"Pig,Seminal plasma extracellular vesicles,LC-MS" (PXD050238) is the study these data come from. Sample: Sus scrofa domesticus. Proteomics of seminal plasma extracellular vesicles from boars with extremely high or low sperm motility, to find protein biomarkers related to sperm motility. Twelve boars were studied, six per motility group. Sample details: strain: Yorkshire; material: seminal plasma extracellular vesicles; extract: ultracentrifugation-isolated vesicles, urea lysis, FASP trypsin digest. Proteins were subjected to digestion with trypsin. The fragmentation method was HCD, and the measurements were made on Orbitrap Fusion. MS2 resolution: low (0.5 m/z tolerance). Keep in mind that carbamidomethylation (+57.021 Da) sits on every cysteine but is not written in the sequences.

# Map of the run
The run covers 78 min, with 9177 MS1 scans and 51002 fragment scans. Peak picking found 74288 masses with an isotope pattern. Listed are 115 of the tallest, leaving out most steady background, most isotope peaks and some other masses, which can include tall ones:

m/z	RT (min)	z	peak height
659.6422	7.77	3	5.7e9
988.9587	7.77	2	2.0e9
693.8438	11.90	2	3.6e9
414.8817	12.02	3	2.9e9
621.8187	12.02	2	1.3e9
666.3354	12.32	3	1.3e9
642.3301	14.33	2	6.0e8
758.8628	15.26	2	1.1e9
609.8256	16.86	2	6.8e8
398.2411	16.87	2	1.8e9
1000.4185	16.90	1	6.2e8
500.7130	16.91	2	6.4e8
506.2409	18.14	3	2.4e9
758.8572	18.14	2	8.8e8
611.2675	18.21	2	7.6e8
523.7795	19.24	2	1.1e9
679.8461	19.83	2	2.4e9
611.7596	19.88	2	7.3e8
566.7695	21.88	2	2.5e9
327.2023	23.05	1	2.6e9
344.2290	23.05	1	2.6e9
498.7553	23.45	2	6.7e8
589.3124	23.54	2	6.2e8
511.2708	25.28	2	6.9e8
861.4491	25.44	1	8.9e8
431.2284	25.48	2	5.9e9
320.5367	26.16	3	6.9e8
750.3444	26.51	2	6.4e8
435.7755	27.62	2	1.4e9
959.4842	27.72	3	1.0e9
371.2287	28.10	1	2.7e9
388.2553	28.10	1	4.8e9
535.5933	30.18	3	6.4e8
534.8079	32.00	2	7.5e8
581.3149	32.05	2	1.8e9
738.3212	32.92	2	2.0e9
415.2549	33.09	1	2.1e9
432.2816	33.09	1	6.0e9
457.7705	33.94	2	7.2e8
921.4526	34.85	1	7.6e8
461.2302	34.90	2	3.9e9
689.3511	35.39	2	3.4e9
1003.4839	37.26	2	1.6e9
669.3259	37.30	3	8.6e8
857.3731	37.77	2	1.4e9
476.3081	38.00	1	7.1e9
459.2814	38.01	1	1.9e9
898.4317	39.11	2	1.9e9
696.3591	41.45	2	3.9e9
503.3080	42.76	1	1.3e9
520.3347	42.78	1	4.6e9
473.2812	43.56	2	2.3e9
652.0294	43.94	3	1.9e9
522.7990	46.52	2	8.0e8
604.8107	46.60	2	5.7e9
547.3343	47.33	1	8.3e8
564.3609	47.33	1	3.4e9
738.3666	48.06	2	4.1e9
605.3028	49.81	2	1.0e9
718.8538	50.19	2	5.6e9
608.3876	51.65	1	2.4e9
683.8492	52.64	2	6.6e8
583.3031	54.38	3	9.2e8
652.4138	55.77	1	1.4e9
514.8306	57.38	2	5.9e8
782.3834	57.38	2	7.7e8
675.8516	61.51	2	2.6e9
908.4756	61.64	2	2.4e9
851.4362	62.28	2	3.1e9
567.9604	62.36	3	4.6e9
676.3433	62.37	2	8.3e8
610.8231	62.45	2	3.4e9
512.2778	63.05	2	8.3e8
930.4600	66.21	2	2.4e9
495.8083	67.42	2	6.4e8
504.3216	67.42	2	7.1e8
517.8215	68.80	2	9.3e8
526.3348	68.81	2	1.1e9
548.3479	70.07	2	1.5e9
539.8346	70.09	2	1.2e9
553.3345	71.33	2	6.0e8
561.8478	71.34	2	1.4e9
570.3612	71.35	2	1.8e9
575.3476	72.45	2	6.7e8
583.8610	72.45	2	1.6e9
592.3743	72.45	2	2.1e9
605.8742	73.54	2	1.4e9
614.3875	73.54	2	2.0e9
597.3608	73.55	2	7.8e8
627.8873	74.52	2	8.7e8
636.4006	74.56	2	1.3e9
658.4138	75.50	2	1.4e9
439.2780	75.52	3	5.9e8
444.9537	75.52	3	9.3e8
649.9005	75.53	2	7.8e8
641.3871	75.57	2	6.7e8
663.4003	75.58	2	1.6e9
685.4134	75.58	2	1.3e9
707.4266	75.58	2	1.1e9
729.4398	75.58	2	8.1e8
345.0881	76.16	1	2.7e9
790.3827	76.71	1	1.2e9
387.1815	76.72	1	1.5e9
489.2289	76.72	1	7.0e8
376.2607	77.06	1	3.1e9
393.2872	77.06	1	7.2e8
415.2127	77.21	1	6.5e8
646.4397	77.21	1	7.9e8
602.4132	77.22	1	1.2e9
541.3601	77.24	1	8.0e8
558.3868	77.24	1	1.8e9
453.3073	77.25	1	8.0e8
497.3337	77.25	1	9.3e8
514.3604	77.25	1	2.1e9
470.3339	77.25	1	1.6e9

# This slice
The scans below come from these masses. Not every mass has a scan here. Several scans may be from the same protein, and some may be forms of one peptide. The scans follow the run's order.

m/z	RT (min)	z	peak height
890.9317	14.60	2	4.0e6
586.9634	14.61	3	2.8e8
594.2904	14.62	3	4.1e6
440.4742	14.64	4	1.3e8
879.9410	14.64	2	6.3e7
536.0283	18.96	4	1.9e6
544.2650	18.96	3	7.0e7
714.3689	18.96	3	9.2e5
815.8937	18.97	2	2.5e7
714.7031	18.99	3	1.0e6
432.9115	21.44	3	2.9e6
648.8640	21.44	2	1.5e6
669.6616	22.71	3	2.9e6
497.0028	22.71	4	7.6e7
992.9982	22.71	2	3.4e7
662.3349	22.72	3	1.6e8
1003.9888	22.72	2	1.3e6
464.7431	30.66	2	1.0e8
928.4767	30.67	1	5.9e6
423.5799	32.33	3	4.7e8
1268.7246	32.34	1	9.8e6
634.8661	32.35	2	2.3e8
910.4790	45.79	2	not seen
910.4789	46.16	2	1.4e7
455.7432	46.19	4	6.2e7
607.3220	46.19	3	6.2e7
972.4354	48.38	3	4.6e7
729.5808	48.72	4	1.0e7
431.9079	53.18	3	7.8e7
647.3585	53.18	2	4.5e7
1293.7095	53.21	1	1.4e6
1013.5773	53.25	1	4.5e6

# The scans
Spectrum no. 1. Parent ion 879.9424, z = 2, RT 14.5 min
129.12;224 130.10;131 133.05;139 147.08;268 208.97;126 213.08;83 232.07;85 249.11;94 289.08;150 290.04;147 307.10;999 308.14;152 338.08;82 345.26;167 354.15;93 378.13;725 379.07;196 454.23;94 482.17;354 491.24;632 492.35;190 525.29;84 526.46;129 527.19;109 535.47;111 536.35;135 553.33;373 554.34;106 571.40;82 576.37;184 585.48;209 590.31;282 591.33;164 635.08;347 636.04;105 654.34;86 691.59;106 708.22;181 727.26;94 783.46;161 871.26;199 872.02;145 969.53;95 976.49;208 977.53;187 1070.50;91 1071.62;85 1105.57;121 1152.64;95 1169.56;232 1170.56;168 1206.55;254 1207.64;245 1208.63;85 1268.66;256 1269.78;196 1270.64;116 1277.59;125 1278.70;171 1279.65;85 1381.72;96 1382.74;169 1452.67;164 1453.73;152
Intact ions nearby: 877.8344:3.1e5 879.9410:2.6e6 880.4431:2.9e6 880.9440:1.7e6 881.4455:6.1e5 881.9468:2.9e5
Fragment assignments: y1 +K = 147.08; y2 +C = 307.10; y3 +A = 378.13; y4 +L = 491.24; y5 +V = 590.31; y9 = 976.49; y10 +E = 1105.57; y11 +T = 1206.55; y12 +A = 1277.59; b3 +KSE = 345.26; b4 +H = 482.17; b6 +AT = 654.34; b7 +E = 783.46; b9 +GE = 969.53; b10 +T = 1070.50; b11 +V = 1169.56; b12 +V = 1268.66; b12^2+ = 635.08; b13 +L = 1381.72; b14 +A = 1452.67; y1-H2O = 129.12; y2-H2O = 289.08; a4 = 454.23; a5 = 525.29; b5 or y10^2+ = 553.33; y3 M+1 = 379.07; y4 M+1 = 492.35; b11 M+1 = 1170.56; b12 M+1 = 1269.78; b14 M+1 = 1453.73
Shortlist:
* KSEHATEGETVVLACK - 99%
From: Basigin (BSG, A0A0B8RT65)

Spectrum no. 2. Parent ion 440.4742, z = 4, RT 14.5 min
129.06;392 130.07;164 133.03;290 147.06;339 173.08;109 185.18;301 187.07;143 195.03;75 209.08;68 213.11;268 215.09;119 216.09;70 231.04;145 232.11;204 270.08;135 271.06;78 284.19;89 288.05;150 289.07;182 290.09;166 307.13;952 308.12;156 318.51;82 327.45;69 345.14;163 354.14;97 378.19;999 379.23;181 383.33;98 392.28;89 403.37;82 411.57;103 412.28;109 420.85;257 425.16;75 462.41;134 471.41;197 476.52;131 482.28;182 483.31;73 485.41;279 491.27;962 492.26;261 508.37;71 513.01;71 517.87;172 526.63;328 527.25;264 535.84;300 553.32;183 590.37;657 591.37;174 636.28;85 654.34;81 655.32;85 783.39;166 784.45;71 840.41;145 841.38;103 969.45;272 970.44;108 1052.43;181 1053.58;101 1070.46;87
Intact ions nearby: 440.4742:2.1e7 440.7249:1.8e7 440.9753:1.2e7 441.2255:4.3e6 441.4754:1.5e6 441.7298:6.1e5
The same neutral mass as scan 1, at another charge and at about the same time. The peaks in common include scan 1's b7, b9, b10, y1, y2, y3, y4 and y5.
Fragment assignments: y1 +K = 147.06; y2 +C = 307.13; y3 +A = 378.19; y4 +L = 491.27; y5 +V = 590.37; b3 +KSE = 345.14; b3^2+ = 173.08; b4 +H = 482.28; b6 +AT = 654.34; b7 +E = 783.39; b7^2+ = 392.28; b8 +G = 840.41; b8^2+ = 420.85; b9 +E = 969.45; b9^2+ = 485.41; b10 +T = 1070.46; b10^2+ = 535.84; y1-H2O = 129.06; b6-H2O = 636.28; b5 or y10^2+ = 553.32; y3 M+1 = 379.23; b4 M+1 = 483.31; y4 M+1 = 492.26; y5 M+1 = 591.37; b7 M+1 = 784.45; b9 M+1 = 970.44
Shortlist:
* KSEHATEGETVVLACK - 99%
From: Basigin (BSG, A0A0B8RT65)

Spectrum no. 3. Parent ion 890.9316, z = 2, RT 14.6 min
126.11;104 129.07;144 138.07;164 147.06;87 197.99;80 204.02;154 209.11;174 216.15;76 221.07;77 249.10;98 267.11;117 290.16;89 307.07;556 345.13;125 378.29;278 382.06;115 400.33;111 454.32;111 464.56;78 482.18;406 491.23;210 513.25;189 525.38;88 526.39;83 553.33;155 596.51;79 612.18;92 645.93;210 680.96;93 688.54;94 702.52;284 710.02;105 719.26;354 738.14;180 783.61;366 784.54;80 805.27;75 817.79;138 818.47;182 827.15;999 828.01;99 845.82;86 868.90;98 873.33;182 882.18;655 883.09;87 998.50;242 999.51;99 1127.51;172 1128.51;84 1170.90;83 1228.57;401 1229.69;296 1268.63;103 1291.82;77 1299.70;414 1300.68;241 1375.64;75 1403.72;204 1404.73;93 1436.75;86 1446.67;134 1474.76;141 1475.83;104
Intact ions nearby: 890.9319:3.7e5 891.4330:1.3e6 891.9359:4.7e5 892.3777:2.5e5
Compared with scan 1, this peptide measures about 21.98 Da heavier. The peaks in common include scan 1's b3, b4, y1, y2, y3 and y4. Moved by the same mass, divided by the ion's charge: that scan's b12^2+ to 645.93, b13 to 1403.72, b14 to 1474.76, y9 to 998.50, y10 to 1127.51.
Fragment assignments: y1 +K = 147.06; y2 +C = 307.07; y3 +A = 378.29; y4 +L = 491.23; y9 = 998.50; y10 +E = 1127.51; y11 +T = 1228.57; y12 +A = 1299.70; y13 +H = 1436.75; y13^2+ = 719.26; y15^2+ +SE = 827.15; b2 +KS = 216.15; b3 +E = 345.13; b4 +H = 482.18; b5 +A = 553.33; b11^2+ = 596.51; b12^2+ +V = 645.93; b13 +L = 1403.72; b13^2+ = 702.52; b14 +A = 1474.76; y1-H2O = 129.07; y2-NH3 = 290.16; b2-H2O = 197.99; a4 = 454.32; a5 = 525.38; a13 = 1375.64; y14^2+ or b7 = 783.61; p-H2O^2+ = 882.18; y9 M+1 = 999.51; y10 M+1 = 1128.51; y11 M+1 = 1229.69; y12 M+1 = 1300.68; b13 M+1 = 1404.73; b14 M+1 = 1475.83
Shortlist:
* KSEHATEGETVVLACK plus a sodium ion in place of a proton (+21.982 Da), site not determined - 90%
From: Basigin (BSG, A0A0B8RT65)

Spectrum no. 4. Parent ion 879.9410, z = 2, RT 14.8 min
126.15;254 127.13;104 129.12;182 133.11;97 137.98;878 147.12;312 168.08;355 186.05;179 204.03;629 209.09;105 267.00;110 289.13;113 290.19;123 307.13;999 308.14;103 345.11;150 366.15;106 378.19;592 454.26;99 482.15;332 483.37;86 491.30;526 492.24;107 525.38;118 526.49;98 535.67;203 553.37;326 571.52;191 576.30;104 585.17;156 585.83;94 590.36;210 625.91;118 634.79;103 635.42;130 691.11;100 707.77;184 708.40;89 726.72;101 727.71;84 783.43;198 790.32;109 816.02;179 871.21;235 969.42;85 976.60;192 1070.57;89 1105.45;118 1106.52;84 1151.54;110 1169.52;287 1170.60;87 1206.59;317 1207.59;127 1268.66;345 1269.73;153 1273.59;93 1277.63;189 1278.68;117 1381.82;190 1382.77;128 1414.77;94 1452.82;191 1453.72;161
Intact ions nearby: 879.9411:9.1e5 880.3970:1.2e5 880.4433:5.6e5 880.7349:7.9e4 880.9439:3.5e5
The same neutral mass as scan 2, in a different charge state and at about the same time. Shared peaks include scan 2's b7, b9, b10, y1, y2, y3, y4 and y5.
Fragment assignments: y1 +K = 147.12; y2 +C = 307.13; y3 +A = 378.19; y4 +L = 491.30; y5 +V = 590.36; y9 = 976.60; y10 +E = 1105.45; y11 +T = 1206.59; y12 +A = 1277.63; y13 +H = 1414.77; y15^2+ +SE = 816.02; b3 +KSE = 345.11; b4 +H = 482.15; b7 +ATE = 783.43; b9 +GE = 969.42; b10 +T = 1070.57; b11 +V = 1169.52; b12 +V = 1268.66; b12^2+ = 634.79; b13 +L = 1381.82; b14 +A = 1452.82; y1-H2O = 129.12; y2-H2O = 289.13; y2-NH3 = 290.19; b11-H2O = 1151.54; a4 = 454.26; a5 = 525.38; b5 or y10^2+ = 553.37; p-H2O^2+ = 871.21; y4 M+1 = 492.24; y10 M+1 = 1106.52; b11 M+1 = 1170.60; y11 M+1 = 1207.59; b12 M+1 = 1269.73; y12 M+1 = 1278.68; b13 M+1 = 1382.77; b14 M+1 = 1453.72
Shortlist:
* KSEHATEGETVVLACK - 99%
From: Basigin (BSG, A0A0B8RT65)

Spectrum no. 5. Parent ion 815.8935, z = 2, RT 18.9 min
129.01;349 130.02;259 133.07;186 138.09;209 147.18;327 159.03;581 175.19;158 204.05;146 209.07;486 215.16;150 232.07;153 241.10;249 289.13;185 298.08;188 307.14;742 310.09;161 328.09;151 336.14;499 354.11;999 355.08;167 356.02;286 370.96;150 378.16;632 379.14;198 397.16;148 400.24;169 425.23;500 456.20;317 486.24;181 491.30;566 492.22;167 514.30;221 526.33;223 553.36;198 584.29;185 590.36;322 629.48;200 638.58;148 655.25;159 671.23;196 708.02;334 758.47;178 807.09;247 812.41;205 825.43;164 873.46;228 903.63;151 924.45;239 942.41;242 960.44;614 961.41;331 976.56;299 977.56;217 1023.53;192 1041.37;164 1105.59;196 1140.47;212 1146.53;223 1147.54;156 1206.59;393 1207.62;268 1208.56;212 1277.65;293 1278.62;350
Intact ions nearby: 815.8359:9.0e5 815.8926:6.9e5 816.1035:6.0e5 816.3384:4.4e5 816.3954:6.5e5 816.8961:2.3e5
Against scan 4, the neutral mass is about 128.10 Da lighter. Shared peaks include scan 4's y2, y3, y4, y5, y9, y10, y11 and y12. Moved by the same mass: that scan's b4 to 354.11 (b3 here), b7 to 655.25 (b6 here), b10 to 942.41 (b9 here), b11 to 1041.37 (b10 here), b12 to 1140.47 (b11 here).
Fragment assignments: y1 +K = 147.18; y2 +C = 307.14; y3 +A = 378.16; y4 +L = 491.30; y5 +V = 590.36; y9 = 976.56; y10 +E = 1105.59; y10^2+ = 553.36; y11 +T = 1206.59; y12 +A = 1277.65; y13^2+ +H = 708.02; b3 +SEH = 354.11; b4 +A = 425.23; b5 +T = 526.33; b6 +E = 655.25; b9 +GET = 942.41; b10 +V = 1041.37; b11 +V = 1140.47; y2-H2O = 289.13; b3-H2O = 336.14; b9-H2O = 924.45; b10-H2O = 1023.53; a4 = 397.16; p-H2O^2+ = 807.09; b3 M+1 = 355.08; y3 M+1 = 379.14; y4 M+1 = 492.22; y9 M+1 = 977.56; y11 M+1 = 1207.62
Shortlist:
* SEHATEGETVVLACK - 99%
From: Basigin (BSG, A0A0B8RT65)

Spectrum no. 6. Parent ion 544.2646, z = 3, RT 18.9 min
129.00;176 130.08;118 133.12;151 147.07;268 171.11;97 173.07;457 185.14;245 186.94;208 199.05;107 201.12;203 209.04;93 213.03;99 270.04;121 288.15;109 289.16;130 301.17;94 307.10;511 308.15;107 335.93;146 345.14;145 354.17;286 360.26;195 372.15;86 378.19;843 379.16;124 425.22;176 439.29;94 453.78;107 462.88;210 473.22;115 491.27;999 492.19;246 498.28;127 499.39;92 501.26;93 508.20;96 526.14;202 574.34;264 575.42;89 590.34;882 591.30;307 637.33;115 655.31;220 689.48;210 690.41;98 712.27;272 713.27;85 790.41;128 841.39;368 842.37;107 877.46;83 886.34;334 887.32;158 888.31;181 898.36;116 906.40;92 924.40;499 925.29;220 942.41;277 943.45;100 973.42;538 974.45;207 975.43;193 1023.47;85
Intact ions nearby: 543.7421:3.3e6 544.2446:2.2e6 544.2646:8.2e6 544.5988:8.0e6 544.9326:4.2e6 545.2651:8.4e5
The same neutral mass as scan 5, in a different charge state and at about the same time. Recurring here: that scan's b5, b6, b9, y1, y2, y3, y4 and y5.
Fragment assignments: y1 +K = 147.07; y2 +C = 307.10; y3 +A = 378.19; y4 +L = 491.27; y5 +V = 590.34; y6 +V = 689.48; y7 +T = 790.41; b3 +SEH = 354.17; b4 +A = 425.22; b5 +T = 526.14; b6 +E = 655.31; b7 +G = 712.27; b8 +E = 841.39; b9 +T = 942.41; y2-H2O = 289.16; y4-H2O = 473.22; b2-H2O = 199.05; b5-H2O = 508.20; b9-H2O = 924.40; b9-H2O^2+ = 462.88; b10-H2O = 1023.47; a5 = 498.28; y3 M+1 = 379.16; y4 M+1 = 492.19; y5 M+1 = 591.30; y6 M+1 = 690.41; b7 M+1 = 713.27; b8 M+1 = 842.37; b9-H2O M+1 = 925.29; b9 M+1 = 943.45
Shortlist:
* SEHATEGETVVLACK - 99%
From: Basigin (BSG, A0A0B8RT65)

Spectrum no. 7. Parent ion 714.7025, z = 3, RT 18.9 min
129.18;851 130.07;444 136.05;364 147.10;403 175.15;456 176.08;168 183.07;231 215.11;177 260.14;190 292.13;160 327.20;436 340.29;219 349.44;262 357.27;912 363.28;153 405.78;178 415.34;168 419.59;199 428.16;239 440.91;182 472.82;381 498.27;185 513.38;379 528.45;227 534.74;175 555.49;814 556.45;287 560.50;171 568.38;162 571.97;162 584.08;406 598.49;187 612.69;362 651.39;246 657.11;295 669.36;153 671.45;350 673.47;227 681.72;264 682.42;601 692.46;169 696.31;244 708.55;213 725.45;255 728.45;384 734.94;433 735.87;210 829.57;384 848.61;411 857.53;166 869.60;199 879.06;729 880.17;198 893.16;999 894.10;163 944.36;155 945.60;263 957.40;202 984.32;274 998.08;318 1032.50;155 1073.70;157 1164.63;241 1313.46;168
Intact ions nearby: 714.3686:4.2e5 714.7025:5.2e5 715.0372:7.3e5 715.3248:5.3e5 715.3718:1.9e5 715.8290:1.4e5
Fragment assignments: y1 +K = 147.10; y2 +L = 260.14; y3 +P = 357.27; y4 +A = 428.16; y7 +TGS = 673.47; y10 +DED = 1032.50; b5^2+ = 327.20; b9^2+ = 555.49; b10^2+ +D = 612.69; b12^2+ +ED = 734.94; b15^2+ +TGS = 857.53; b16^2+ +A = 893.16; b18^2+ +PL = 998.08; y3-NH3 = 340.29; b15-H2O^2+ = 848.61; a1 or y1-H2O = 129.18; y5-NH3 or b8^2+ = 498.27; p-H2O^3+ = 708.55
Shortlist:
* RRKPDEVLDDEDTGSAPLK selected as M+1 - 99%
From: Basigin (BSG, A0A0B8RT65)

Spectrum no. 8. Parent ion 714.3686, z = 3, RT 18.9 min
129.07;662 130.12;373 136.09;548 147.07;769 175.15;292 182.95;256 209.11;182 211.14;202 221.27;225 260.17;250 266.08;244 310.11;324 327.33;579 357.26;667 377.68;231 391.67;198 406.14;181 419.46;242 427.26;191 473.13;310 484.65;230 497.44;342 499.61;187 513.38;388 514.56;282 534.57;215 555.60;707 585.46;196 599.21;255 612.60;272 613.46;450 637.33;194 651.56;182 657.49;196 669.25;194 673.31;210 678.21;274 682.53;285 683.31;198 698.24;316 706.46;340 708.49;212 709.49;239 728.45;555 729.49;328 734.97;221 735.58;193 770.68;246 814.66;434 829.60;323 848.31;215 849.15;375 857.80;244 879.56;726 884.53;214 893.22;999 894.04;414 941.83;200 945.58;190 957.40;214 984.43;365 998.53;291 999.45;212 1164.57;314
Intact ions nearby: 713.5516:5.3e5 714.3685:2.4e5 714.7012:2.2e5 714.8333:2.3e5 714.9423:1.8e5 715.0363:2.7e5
Fragment assignments: y1 +K = 147.07; y2 +L = 260.17; y3 +P = 357.26; y7 = 673.31; b3^2+ +RRK = 221.27; b5^2+ +PD = 327.33; b6^2+ +E = 391.67; b9^2+ +VLD = 555.60; b12^2+ +DED = 734.97; b15^2+ +TGS = 857.80; b16^2+ +A = 893.22; b17^2+ +P = 941.83; a1 or y1-H2O = 129.07; p-H2O^3+ = 708.49
Shortlist:
* RRKPDEVLDDEDTGSAPLK - 99%
From: Basigin (BSG, A0A0B8RT65)

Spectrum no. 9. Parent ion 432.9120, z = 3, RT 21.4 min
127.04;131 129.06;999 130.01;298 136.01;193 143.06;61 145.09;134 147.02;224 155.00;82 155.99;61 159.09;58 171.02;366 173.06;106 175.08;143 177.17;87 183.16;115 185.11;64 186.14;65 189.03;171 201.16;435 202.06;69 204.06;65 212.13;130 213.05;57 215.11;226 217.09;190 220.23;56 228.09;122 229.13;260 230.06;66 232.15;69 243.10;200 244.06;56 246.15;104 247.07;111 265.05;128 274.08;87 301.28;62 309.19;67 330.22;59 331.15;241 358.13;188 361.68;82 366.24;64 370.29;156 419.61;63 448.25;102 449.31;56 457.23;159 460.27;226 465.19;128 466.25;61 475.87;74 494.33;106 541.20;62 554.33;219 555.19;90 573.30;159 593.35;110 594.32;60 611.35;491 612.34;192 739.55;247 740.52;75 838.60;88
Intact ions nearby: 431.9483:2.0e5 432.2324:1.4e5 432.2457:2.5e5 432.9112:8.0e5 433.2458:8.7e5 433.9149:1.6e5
Fragment assignments: y1 +K = 147.02; y2 +V = 246.15; y4 +PN = 457.23; y5 +P = 554.33; y6 +G = 611.35; y7 +K = 739.55; y7^2+ = 370.29; y8 +V = 838.60; b2 +TD = 217.09; b3 +L = 330.22; y1-H2O = 129.06; b9-H2O^2+ = 460.27; a2 = 189.03; y2-NH3 or y4^2+ = 229.13; y5 M+1 = 555.19; y6 M+1 = 612.34; y7 M+1 = 740.52
Shortlist:
* TDLEVKGPPNVK - 99%
From: Basigin (BSG, A0A0B8RT65)

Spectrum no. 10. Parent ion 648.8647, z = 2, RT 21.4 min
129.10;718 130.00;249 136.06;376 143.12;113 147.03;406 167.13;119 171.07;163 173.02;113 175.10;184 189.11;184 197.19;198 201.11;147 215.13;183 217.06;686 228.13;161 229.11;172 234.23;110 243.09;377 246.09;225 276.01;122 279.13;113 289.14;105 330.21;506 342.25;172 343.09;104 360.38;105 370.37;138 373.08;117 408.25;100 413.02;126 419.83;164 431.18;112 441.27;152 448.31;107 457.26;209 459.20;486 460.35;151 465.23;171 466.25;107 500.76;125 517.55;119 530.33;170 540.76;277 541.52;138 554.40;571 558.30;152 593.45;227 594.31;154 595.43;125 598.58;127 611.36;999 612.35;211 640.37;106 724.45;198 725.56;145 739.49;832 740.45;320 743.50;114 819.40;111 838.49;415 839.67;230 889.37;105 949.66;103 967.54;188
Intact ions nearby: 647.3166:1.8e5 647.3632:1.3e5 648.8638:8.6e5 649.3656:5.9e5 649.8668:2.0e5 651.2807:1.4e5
Same neutral mass as scan 9, at another charge and at about the same time. Shared peaks include that scan's y1, y2, y4, y5, y6, y7, y7^2+ and y8.
Fragment assignments: y1 +K = 147.03; y2 +V = 246.09; y4 +PN = 457.26; y5 +P = 554.40; y6 +G = 611.36; y7 +K = 739.49; y7^2+ = 370.37; y8 +V = 838.49; y8^2+ = 419.83; y9 +E = 967.54; y10^2+ +L = 540.76; b2 +TD = 217.06; b3 +L = 330.21; b4 +E = 459.20; b5 +V = 558.30; b7 +KG = 743.50; y1-H2O = 129.10; y2-H2O = 228.13; y2-NH3 = 229.11; y3-H2O = 342.25; b4-H2O = 441.27; a2 = 189.11; a4 = 431.18; a5 = 530.33; b4 M+1 = 460.35; y6 M+1 = 612.35; y7 M+1 = 740.45; y8 M+1 = 839.67
Shortlist:
* TDLEVKGPPNVK - 99%
From: Basigin (BSG, A0A0B8RT65)

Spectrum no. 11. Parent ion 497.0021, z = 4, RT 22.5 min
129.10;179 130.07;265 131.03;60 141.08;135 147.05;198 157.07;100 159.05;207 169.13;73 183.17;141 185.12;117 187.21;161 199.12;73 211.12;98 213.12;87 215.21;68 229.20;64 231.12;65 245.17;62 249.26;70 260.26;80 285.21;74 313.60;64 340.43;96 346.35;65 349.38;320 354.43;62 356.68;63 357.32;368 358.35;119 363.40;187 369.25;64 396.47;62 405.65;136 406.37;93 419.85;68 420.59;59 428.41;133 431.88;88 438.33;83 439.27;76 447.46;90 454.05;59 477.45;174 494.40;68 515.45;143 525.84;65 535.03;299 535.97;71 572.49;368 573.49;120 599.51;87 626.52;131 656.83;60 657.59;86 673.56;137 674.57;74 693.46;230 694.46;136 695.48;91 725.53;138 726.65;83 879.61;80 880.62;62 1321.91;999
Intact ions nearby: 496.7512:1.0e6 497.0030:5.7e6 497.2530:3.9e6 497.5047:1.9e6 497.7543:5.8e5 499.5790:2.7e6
Relative to scan 8, the neutral mass is about 156.10 Da lighter. Recurring here: scan 8's y2, y3 and y7. Moved by the same mass, divided by the ion's charge: scan 8's b9^2+ to 477.45 (b8^2+ here), b12^2+ to 656.83 (b11^2+ here).
Fragment assignments: y2 +LK = 260.26; y3 +P = 357.32; y4 +A = 428.41; y5 +S = 515.45; y6 +G = 572.49; y7 +T = 673.56; b2 +RK = 285.21; b5 +PDE = 626.52; b6 +V = 725.53; b6^2+ = 363.40; b7^2+ +L = 419.85; b8^2+ +D = 477.45; b9^2+ +D = 535.03; b10^2+ +E = 599.51; b11^2+ +D = 656.83; b11^3+ = 438.33; y3-NH3 = 340.43; b9-H2O^2+ = 525.84; a3 = 354.43; y3 M+1 = 358.35; y6 M+1 = 573.49; y7 M+1 = 674.57; b6 M+1 = 726.65
Shortlist:
* RKPDEVLDDEDTGSAPLK - 99%
From: Basigin (BSG, A0A0B8RT65)

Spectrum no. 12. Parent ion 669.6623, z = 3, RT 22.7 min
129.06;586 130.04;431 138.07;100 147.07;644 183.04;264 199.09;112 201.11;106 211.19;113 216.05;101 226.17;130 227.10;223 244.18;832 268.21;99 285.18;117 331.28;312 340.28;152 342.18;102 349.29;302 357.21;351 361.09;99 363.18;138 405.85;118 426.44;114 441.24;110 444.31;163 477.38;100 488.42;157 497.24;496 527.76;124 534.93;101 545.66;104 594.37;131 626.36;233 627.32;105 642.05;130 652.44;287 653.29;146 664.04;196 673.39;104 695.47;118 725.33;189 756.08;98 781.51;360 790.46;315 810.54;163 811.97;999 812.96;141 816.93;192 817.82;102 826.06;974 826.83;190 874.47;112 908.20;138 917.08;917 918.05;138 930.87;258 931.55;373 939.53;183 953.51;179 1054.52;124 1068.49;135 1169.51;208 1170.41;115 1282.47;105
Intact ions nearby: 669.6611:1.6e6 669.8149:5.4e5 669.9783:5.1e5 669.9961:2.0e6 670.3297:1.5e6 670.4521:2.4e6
Relative to scan 11, this peptide measures about 21.99 Da heavier. Shared peaks include scan 11's b2, b5, b6, b6^2+, b8^2+, b9^2+, y3 and y7.
Fragment assignments: y1 +K = 147.07; y3 +PL = 357.21; y7 = 673.39; y8^2+ +D[+21.9819] = 405.85; y9 +E = 939.53; y10 +D = 1054.52; y10^2+ = 527.76; y11 +D = 1169.51; y12 +L = 1282.47; y12^2+ = 642.05; y14^2+ +EV = 756.08; b2 +RK = 285.18; b4 +PD = 497.24; b5 +E = 626.36; b6 +V = 725.33; b6^2+ = 363.18; b8 +LD = 953.51; b8^2+ = 477.38; b9 +D = 1068.49; b9^2+ = 534.93; b14^2+ = 790.46; b15^2+ +A = 826.06; b16^2+ +P = 874.47; b17^2+ +L = 930.87; y17-H2O^2+ = 917.08; b2-NH3 = 268.21; b14-H2O^2+ = 781.51; b15-H2O^2+ = 816.93; a1 or y1-H2O = 129.06; b5 M+1 = 627.32; y11 M+1 = 1170.41
Shortlist:
* RKPDEVLDDEDTGSAPLK + a sodium ion in place of a proton (+21.982 Da) (site open) - 90%
From: Basigin (BSG, A0A0B8RT65)

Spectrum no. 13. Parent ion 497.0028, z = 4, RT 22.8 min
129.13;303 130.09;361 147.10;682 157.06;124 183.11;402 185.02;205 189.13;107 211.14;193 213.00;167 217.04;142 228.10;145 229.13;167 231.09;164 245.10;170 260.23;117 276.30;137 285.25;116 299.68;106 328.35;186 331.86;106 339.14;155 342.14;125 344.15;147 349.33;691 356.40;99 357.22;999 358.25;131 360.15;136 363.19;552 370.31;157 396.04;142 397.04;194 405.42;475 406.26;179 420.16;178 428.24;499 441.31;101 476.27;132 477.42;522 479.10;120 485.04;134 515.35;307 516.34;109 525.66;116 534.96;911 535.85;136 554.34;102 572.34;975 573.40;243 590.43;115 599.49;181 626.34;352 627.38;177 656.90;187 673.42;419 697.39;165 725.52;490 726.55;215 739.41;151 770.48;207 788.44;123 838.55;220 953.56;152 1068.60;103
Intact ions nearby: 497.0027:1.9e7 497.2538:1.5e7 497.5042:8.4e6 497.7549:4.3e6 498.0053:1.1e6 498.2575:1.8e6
The same precursor as scan 11 and at about the same time. Recurring here: that scan's b10^2+, b11^2+, y2, y3, y4, y5, y6 and y7.
Fragment assignments: y1 +K = 147.10; y2 +L = 260.23; y3 +P = 357.22; y4 +A = 428.24; y5 +S = 515.35; y6 +G = 572.34; y7 +T = 673.42; y8 +D = 788.44; b2 +RK = 285.25; b5 +PDE = 626.34; b6 +V = 725.52; b6^2+ = 363.19; b7 +L = 838.55; b8 +D = 953.56; b8^2+ = 477.42; b9 +D = 1068.60; b9^2+ = 534.96; b10^2+ +E = 599.49; b11^2+ +D = 656.90; y6-H2O = 554.34; b10-H2O^2+ = 590.43; a6 = 697.39; a1 or y1-H2O = 129.13; b14-H2O^2+ or y8-H2O = 770.48; y3 M+1 = 358.25; y5 M+1 = 516.34; y6 M+1 = 573.40; b5 M+1 = 627.38; b6 M+1 = 726.55
Shortlist:
* RKPDEVLDDEDTGSAPLK - 99%
From: Basigin (BSG, A0A0B8RT65)

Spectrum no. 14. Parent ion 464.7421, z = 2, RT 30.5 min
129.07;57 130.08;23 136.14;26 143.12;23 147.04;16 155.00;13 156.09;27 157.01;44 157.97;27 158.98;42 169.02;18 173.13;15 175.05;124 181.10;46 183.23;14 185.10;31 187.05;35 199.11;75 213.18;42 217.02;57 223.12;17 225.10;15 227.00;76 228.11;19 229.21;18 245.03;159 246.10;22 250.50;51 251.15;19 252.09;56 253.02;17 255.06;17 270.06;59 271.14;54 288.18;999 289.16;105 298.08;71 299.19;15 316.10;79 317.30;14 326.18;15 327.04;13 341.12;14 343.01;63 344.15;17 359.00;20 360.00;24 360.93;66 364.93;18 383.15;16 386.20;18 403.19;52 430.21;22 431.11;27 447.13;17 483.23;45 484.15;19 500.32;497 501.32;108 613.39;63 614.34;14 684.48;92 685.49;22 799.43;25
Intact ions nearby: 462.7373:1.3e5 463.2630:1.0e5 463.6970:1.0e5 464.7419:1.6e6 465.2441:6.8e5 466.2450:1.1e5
Fragment assignments: y1 +R = 175.05; y2 +L = 288.18; y3 +D = 403.19; y4 +P = 500.32; y5 +L = 613.39; y6 +A = 684.48; y7 +D = 799.43; b2 +ED = 245.03; b3 +A = 316.10; y1-H2O = 157.01; y4-NH3 = 483.23; b2-H2O = 227.00; b3-H2O = 298.08; a2 = 217.02; y4-NH3 M+1 = 484.15; y4 M+1 = 501.32; y5 M+1 = 614.34; y6 M+1 = 685.49
Shortlist:
* EDALPDLR - 99%
From: Basigin (BSG, A0A0B8RT65)

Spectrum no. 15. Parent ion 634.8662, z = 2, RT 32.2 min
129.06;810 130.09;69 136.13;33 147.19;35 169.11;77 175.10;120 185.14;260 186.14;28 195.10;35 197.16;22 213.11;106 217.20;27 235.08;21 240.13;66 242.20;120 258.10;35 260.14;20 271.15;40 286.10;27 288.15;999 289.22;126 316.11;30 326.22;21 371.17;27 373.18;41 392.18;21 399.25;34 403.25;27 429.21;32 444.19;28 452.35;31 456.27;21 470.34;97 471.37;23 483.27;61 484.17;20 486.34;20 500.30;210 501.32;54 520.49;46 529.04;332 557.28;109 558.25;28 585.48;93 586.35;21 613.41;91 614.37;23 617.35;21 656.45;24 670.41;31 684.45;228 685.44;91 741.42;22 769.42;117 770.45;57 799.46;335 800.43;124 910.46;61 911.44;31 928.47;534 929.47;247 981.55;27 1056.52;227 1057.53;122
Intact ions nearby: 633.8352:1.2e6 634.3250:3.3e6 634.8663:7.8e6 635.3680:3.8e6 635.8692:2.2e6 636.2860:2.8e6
Compared with scan 14, this peptide measures about 340.25 Da heavier. The peaks in common include that scan's y1, y2, y3, y4, y5, y6 and y7. Moved by the same mass: that scan's b3 to 656.45 (b6 here).
Fragment assignments: y1 +R = 175.10; y2 +L = 288.15; y3 +D = 403.25; y4 +P = 500.30; y5 +L = 613.41; y6 +A = 684.45; y7 +D = 799.46; y8 +E = 928.47; y9 +K = 1056.52; y9^2+ = 529.04; b2 +VL = 213.11; b4 +KE = 470.34; b6 +DA = 656.45; b7 +L = 769.42; b9 +PD = 981.55; y2-NH3 = 271.15; y4-NH3 = 483.27; y8-H2O = 910.46; b2-H2O = 195.10; b4-H2O = 452.35; a2 = 185.14; a7 = 741.42; y10^2+ or b5 = 585.48; b4 M+1 = 471.37; y4-NH3 M+1 = 484.17; y4 M+1 = 501.32; y5 M+1 = 614.37; y6 M+1 = 685.44; b7 M+1 = 770.45; y7 M+1 = 800.43; y8 M+1 = 929.47; y9 M+1 = 1057.53
Shortlist:
* VLKEDALPDLR - 99%
From: Basigin (BSG, A0A0B8RT65)

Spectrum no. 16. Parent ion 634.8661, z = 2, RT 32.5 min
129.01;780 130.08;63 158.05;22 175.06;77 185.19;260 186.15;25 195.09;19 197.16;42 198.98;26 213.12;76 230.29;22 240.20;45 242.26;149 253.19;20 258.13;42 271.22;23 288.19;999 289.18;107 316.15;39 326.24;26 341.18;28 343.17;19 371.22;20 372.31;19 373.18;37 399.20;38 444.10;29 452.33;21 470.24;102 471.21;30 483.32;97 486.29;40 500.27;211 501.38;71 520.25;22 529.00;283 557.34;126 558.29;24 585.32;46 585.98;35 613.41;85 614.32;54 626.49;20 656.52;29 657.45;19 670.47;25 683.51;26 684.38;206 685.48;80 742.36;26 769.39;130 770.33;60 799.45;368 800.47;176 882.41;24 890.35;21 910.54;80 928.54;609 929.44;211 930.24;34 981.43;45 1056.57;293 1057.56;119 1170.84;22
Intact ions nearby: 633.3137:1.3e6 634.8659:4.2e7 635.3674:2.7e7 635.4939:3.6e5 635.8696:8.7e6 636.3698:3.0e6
Same precursor as scan 15 and at about the same time. The peaks in common include scan 15's y2, y4, y5, y6, y7, y8, y9 and y9^2+.
Fragment assignments: y1 +R = 175.06; y2 +L = 288.19; y4 +PD = 500.27; y5 +L = 613.41; y6 +A = 684.38; y7 +D = 799.45; y8 +E = 928.54; y9 +K = 1056.57; y9^2+ = 529.00; b2 +VL = 213.12; b3 +K = 341.18; b4 +E = 470.24; b5 +D = 585.32; b7 +AL = 769.39; b9 +PD = 981.43; y1-NH3 = 158.05; y2-NH3 = 271.22; y4-NH3 = 483.32; y8-H2O = 910.54; b2-H2O = 195.09; b4-H2O = 452.33; a2 = 185.19; a5 = 557.34; b4 M+1 = 471.21; y4 M+1 = 501.38; y6 M+1 = 685.48; b7 M+1 = 770.33; y7 M+1 = 800.47; y8 M+1 = 929.44; y9 M+1 = 1057.56
Shortlist:
* VLKEDALPDLR - 99%
From: Basigin (BSG, A0A0B8RT65)

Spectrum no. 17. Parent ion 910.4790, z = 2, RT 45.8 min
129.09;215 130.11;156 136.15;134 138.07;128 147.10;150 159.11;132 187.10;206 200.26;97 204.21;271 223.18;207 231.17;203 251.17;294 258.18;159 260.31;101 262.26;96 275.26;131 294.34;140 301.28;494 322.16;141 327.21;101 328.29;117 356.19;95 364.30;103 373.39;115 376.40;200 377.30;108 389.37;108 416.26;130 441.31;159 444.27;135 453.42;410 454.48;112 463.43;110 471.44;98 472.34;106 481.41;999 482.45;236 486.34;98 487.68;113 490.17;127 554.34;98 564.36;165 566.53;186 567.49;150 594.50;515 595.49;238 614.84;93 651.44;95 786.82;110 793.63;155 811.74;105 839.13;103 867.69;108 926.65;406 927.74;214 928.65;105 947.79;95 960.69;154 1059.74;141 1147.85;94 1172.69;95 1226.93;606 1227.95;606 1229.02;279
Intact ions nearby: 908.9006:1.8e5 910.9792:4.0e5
Fragment assignments: y1 +K = 147.10; y2 +G = 204.21; y3 +P = 301.28; y4 +D = 416.26; y11 = 1226.93; b2 +TE = 231.17; b4 +LH = 481.41; b5 +I = 594.50; b10 = 1147.85; b4-H2O = 463.43; a4 = 453.42; a5 = 566.53; b4 M+1 = 482.45; b5 M+1 = 595.49
Shortlist:
* TELHIPDLDLKEDPGK - 99%
From: Basigin (BSG, A0A0B8RT65)

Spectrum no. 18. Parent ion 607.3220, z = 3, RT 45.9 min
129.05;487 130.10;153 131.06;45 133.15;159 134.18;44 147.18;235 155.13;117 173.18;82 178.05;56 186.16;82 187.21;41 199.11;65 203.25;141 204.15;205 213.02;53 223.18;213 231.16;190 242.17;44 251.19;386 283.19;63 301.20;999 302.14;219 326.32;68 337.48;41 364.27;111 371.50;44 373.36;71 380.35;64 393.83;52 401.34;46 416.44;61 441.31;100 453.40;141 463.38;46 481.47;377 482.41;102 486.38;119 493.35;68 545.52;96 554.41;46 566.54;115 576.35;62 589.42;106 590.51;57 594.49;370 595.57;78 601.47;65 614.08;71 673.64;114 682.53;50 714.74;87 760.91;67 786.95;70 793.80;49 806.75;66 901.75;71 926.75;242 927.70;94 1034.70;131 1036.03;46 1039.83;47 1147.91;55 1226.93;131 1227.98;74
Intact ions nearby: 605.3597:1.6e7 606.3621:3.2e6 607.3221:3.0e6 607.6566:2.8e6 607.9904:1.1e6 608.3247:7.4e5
The same neutral mass as scan 17, in a different charge state and at about the same time. Recurring here: that scan's b4, b5, b10, y1, y2, y3, y4 and y11.
Fragment assignments: y1 +K = 147.18; y2 +G = 204.15; y3 +P = 301.20; y4 +D = 416.44; y5 +E = 545.52; y6 +K = 673.64; y7^2+ +L = 393.83; y11 = 1226.93; y11^2+ = 614.08; b2 +TE = 231.16; b4 +LH = 481.47; b5 +I = 594.49; b9 = 1034.70; b10 +L = 1147.91; y1-H2O = 129.05; y2-H2O = 186.16; b3-H2O = 326.32; b4-H2O = 463.38; a2 = 203.25; a4 = 453.40; a5 = 566.54; b4 M+1 = 482.41; b5 M+1 = 595.57; y11 M+1 = 1227.98
Shortlist:
* TELHIPDLDLKEDPGK - 99%
From: Basigin (BSG, A0A0B8RT65)

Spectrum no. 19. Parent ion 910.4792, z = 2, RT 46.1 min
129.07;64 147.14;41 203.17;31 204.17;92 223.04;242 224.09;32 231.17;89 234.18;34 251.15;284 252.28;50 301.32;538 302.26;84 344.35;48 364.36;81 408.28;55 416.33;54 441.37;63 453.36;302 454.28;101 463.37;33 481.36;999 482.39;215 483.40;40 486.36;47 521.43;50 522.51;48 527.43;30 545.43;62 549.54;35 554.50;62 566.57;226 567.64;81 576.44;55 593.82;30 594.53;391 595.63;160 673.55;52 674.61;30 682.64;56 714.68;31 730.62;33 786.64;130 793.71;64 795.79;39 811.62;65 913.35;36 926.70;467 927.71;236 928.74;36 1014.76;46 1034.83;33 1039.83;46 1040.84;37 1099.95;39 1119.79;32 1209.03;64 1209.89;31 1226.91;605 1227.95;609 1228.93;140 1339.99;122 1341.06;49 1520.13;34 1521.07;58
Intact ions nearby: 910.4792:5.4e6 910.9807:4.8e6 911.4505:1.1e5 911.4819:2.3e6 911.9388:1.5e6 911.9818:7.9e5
The same neutral mass as scan 18, at another charge and at about the same time. Recurring here: scan 18's b5, b9, y1, y2, y3, y4, y5 and y11.
Fragment assignments: y1 +K = 147.14; y2 +G = 204.17; y3 +P = 301.32; y4 +D = 416.33; y5 +E = 545.43; y7 +LK = 786.64; y9 +LD = 1014.76; y11 +PD = 1226.91; y12 +I = 1339.99; y14^2+ +LH = 795.79; b2 +TE = 231.17; b3 +L = 344.35; b4 +H = 481.36; b5 +I = 594.53; b9 = 1034.83; y5-H2O = 527.43; b4-H2O = 463.37; b5-H2O = 576.44; a2 = 203.17; a4 = 453.36; a5 = 566.57; a10 = 1119.79; b4 M+1 = 482.39; b5 M+1 = 595.63; y12 M+1 = 1341.06
Shortlist:
* TELHIPDLDLKEDPGK - 99%
From: Basigin (BSG, A0A0B8RT65)

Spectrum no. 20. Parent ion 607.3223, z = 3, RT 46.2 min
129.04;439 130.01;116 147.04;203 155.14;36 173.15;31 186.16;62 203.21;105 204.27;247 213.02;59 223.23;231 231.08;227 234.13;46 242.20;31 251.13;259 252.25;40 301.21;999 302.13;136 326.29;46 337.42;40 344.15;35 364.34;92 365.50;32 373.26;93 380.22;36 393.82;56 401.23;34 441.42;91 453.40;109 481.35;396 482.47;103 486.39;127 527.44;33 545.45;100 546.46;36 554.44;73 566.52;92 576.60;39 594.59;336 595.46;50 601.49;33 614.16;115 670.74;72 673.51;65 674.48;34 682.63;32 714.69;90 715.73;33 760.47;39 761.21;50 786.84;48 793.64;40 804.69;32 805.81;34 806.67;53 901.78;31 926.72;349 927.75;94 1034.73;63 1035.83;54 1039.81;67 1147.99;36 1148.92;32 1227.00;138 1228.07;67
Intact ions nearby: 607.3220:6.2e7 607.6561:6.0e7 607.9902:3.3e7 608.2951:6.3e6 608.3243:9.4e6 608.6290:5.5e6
The same precursor as scan 18 and at about the same time. The peaks in common include that scan's b5, b9, y1, y2, y3, y5, y7^2+ and y11^2+.
Fragment assignments: y1 +K = 147.04; y2 +G = 204.27; y3 +P = 301.21; y5 +ED = 545.45; y7^2+ +LK = 393.82; y11^2+ = 614.16; y12^2+ +I = 670.74; b2 +TE = 231.08; b3 +L = 344.15; b4 +H = 481.35; b5 +I = 594.59; b7 +PD = 806.67; b9 +LD = 1034.73; b13^2+ = 760.47; y1-H2O = 129.04; y2-H2O = 186.16; y5-H2O = 527.44; b3-H2O = 326.29; a2 = 203.21; a4 = 453.40; a5 = 566.52; b4 M+1 = 482.47; y5 M+1 = 546.46; b5 M+1 = 595.46
Shortlist:
* TELHIPDLDLKEDPGK - 99%
From: Basigin (BSG, A0A0B8RT65)

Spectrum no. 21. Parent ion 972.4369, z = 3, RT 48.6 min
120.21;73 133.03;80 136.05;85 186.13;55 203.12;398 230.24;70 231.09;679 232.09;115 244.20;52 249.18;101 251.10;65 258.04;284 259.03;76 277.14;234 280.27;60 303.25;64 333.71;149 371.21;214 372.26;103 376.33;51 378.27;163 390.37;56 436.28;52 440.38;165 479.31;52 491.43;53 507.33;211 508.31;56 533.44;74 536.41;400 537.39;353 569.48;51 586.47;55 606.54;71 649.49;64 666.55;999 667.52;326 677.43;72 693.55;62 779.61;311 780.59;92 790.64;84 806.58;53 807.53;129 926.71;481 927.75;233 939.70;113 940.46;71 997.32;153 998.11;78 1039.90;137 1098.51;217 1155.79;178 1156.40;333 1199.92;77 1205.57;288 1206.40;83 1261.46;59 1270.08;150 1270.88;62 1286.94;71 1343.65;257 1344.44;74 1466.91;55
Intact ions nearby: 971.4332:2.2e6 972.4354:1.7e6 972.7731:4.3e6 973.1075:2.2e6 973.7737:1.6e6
Fragment assignments: y3 +AGR = 303.25; y4 +H = 440.38; y5 +E = 569.48; y6 +P = 666.55; y6^2+ = 333.71; y7 +L = 779.61; y7^2+ = 390.37; y8 +F = 926.71; y9 +I = 1039.90; y10 +C = 1199.92; y11 +S = 1286.94; y16^2+ = 939.70; y17^2+ +D = 997.32; y20^2+ +DSD = 1155.79; b2 +TE = 231.09; b3 +F = 378.27; b4 +E = 507.33; b5 +V = 606.54; b13 = 1466.91; y6-NH3 = 649.49; b14-H2O^2+ = 806.58; a2 = 203.12; a4 = 479.31; a6 = 693.55; imm. F = 120.21; imm. Y = 136.05; b4 M+1 = 508.31; y6 M+1 = 667.52; y7 M+1 = 780.59; y8 M+1 = 927.75
Shortlist:
* TEFEVDSDDRSGQYSCIFLPEHAGR - 99%
From: Basigin (BSG, A0A0B8RT65)

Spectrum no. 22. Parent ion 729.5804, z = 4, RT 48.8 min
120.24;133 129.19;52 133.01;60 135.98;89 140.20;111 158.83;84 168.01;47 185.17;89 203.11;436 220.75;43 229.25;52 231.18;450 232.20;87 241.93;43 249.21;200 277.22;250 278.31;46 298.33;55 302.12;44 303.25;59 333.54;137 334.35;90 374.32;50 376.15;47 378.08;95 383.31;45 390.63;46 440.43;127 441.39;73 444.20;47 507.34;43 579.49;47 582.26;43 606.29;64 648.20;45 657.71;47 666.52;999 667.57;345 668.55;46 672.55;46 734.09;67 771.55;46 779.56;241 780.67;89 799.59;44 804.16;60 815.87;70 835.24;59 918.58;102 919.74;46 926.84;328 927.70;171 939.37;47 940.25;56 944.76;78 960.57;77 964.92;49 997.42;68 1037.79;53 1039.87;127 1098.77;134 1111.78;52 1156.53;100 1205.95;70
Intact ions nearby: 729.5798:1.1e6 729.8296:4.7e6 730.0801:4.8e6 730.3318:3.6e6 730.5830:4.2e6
Same neutral mass as scan 21, at another charge and at about the same time. Shared peaks include scan 21's b5, y3, y4, y6, y7, y8, y9 and y17^2+.
Fragment assignments: y3 +AGR = 303.25; y4 +H = 440.43; y4^2+ = 220.75; y6 +PE = 666.52; y7 +L = 779.56; y8 +F = 926.84; y9 +I = 1039.87; y17^2+ = 997.42; b2 +TE = 231.18; b3 +F = 378.08; b4 +E = 507.34; b5 +V = 606.29; b13^2+ = 734.09; a2 = 203.11; imm. F = 120.24; imm. Y = 135.98; y6 M+1 = 667.57; y7 M+1 = 780.67; y8 M+1 = 927.70
Shortlist:
* TEFEVDSDDRSGQYSCIFLPEHAGR - 99%
From: Basigin (BSG, A0A0B8RT65)

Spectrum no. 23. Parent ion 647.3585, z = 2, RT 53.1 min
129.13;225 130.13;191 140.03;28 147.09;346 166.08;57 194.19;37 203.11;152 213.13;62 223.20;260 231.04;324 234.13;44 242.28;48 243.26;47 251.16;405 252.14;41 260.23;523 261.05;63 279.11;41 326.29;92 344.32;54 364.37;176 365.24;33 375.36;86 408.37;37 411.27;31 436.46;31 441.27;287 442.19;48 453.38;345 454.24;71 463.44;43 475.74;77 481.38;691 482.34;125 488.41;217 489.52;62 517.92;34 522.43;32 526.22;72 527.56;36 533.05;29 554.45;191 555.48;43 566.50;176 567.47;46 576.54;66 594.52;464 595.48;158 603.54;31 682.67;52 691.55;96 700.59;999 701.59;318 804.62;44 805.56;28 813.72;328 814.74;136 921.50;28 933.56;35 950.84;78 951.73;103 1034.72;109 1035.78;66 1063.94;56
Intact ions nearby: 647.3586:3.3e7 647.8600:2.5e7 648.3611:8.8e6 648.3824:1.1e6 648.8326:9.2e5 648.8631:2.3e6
Against scan 17, this peptide measures about 526.24 Da lighter. Recurring here: that scan's b2, b4, b5 and y1. Shifted by that mass: scan 17's y11 to 700.59 (y6 here).
Fragment assignments: y1 +K = 147.09; y2 +L = 260.23; y3 +D = 375.36; y4 +L = 488.41; y5 +D = 603.54; y6 +P = 700.59; y7 +I = 813.72; y8 +H = 950.84; y9 +L = 1063.94; b2 +TE = 231.04; b3 +L = 344.32; b4 +H = 481.38; b5 +I = 594.52; b6 +P = 691.55; b9 +DLD = 1034.72; y1-H2O = 129.13; y2-H2O = 242.28; y8-NH3 = 933.56; b2-H2O = 213.13; b3-H2O = 326.29; b4-H2O = 463.44; b5-H2O = 576.54; a2 = 203.11; a4 = 453.38; a5 = 566.50; b4 M+1 = 482.34; y4 M+1 = 489.52; b5 M+1 = 595.48; y6 M+1 = 701.59; y7 M+1 = 814.74; b9 M+1 = 1035.78
Shortlist:
* TELHIPDLDLK - 99%
From: Basigin (BSG, A0A0B8RT65)

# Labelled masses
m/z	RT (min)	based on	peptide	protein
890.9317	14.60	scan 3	KSEHATEGETVVLACK and a sodium ion in place of a proton (+21.982 Da), position not fixed by the fragments	BSG
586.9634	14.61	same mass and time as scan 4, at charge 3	KSEHATEGETVVLACK	BSG
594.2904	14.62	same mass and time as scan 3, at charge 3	KSEHATEGETVVLACK with a sodium ion in place of a proton (+21.982 Da) (unlocalised)	BSG
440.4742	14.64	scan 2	KSEHATEGETVVLACK	BSG
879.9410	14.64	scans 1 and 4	KSEHATEGETVVLACK	BSG
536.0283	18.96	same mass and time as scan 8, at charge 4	RRKPDEVLDDEDTGSAPLK	BSG
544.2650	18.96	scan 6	SEHATEGETVVLACK	BSG
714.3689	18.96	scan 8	RRKPDEVLDDEDTGSAPLK	BSG
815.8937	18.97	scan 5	SEHATEGETVVLACK	BSG
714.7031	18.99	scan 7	RRKPDEVLDDEDTGSAPLK selected as M+1	BSG
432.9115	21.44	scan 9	TDLEVKGPPNVK	BSG
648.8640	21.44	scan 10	TDLEVKGPPNVK	BSG
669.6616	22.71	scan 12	RKPDEVLDDEDTGSAPLK + a sodium ion in place of a proton (+21.982 Da) (site open)	BSG
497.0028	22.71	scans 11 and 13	RKPDEVLDDEDTGSAPLK	BSG
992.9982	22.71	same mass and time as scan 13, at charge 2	RKPDEVLDDEDTGSAPLK	BSG
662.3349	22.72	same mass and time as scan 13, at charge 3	RKPDEVLDDEDTGSAPLK	BSG
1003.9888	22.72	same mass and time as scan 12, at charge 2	RKPDEVLDDEDTGSAPLK and a sodium ion in place of a proton (+21.982 Da), position not fixed by the fragments	BSG
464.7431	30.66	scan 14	EDALPDLR	BSG
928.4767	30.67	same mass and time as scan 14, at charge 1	EDALPDLR	BSG
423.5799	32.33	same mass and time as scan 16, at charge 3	VLKEDALPDLR	BSG
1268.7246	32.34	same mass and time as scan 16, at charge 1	VLKEDALPDLR	BSG
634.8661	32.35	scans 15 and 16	VLKEDALPDLR	BSG
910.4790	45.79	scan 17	TELHIPDLDLKEDPGK	BSG
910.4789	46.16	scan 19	TELHIPDLDLKEDPGK	BSG
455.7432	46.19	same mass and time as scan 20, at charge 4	TELHIPDLDLKEDPGK	BSG
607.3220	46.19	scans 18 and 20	TELHIPDLDLKEDPGK	BSG
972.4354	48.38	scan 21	TEFEVDSDDRSGQYSCIFLPEHAGR	BSG
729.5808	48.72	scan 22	TEFEVDSDDRSGQYSCIFLPEHAGR	BSG
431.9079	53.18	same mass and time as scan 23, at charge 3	TELHIPDLDLK	BSG
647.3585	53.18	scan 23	TELHIPDLDLK	BSG
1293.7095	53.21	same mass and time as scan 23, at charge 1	TELHIPDLDLK	BSG
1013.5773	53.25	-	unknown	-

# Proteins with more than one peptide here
- Scans 1, 2, 3, 4, 5, 6, 7, 8, 9, 10, 11, 12, 13, 14, 15, 16, 17, 18, 19, 20, 21, 22 and 23: 10 peptides of Basigin (BSG, A0A0B8RT65). These scans cover residues 61-108, 112-127, 167-182 and 232-250 of its 269 residues.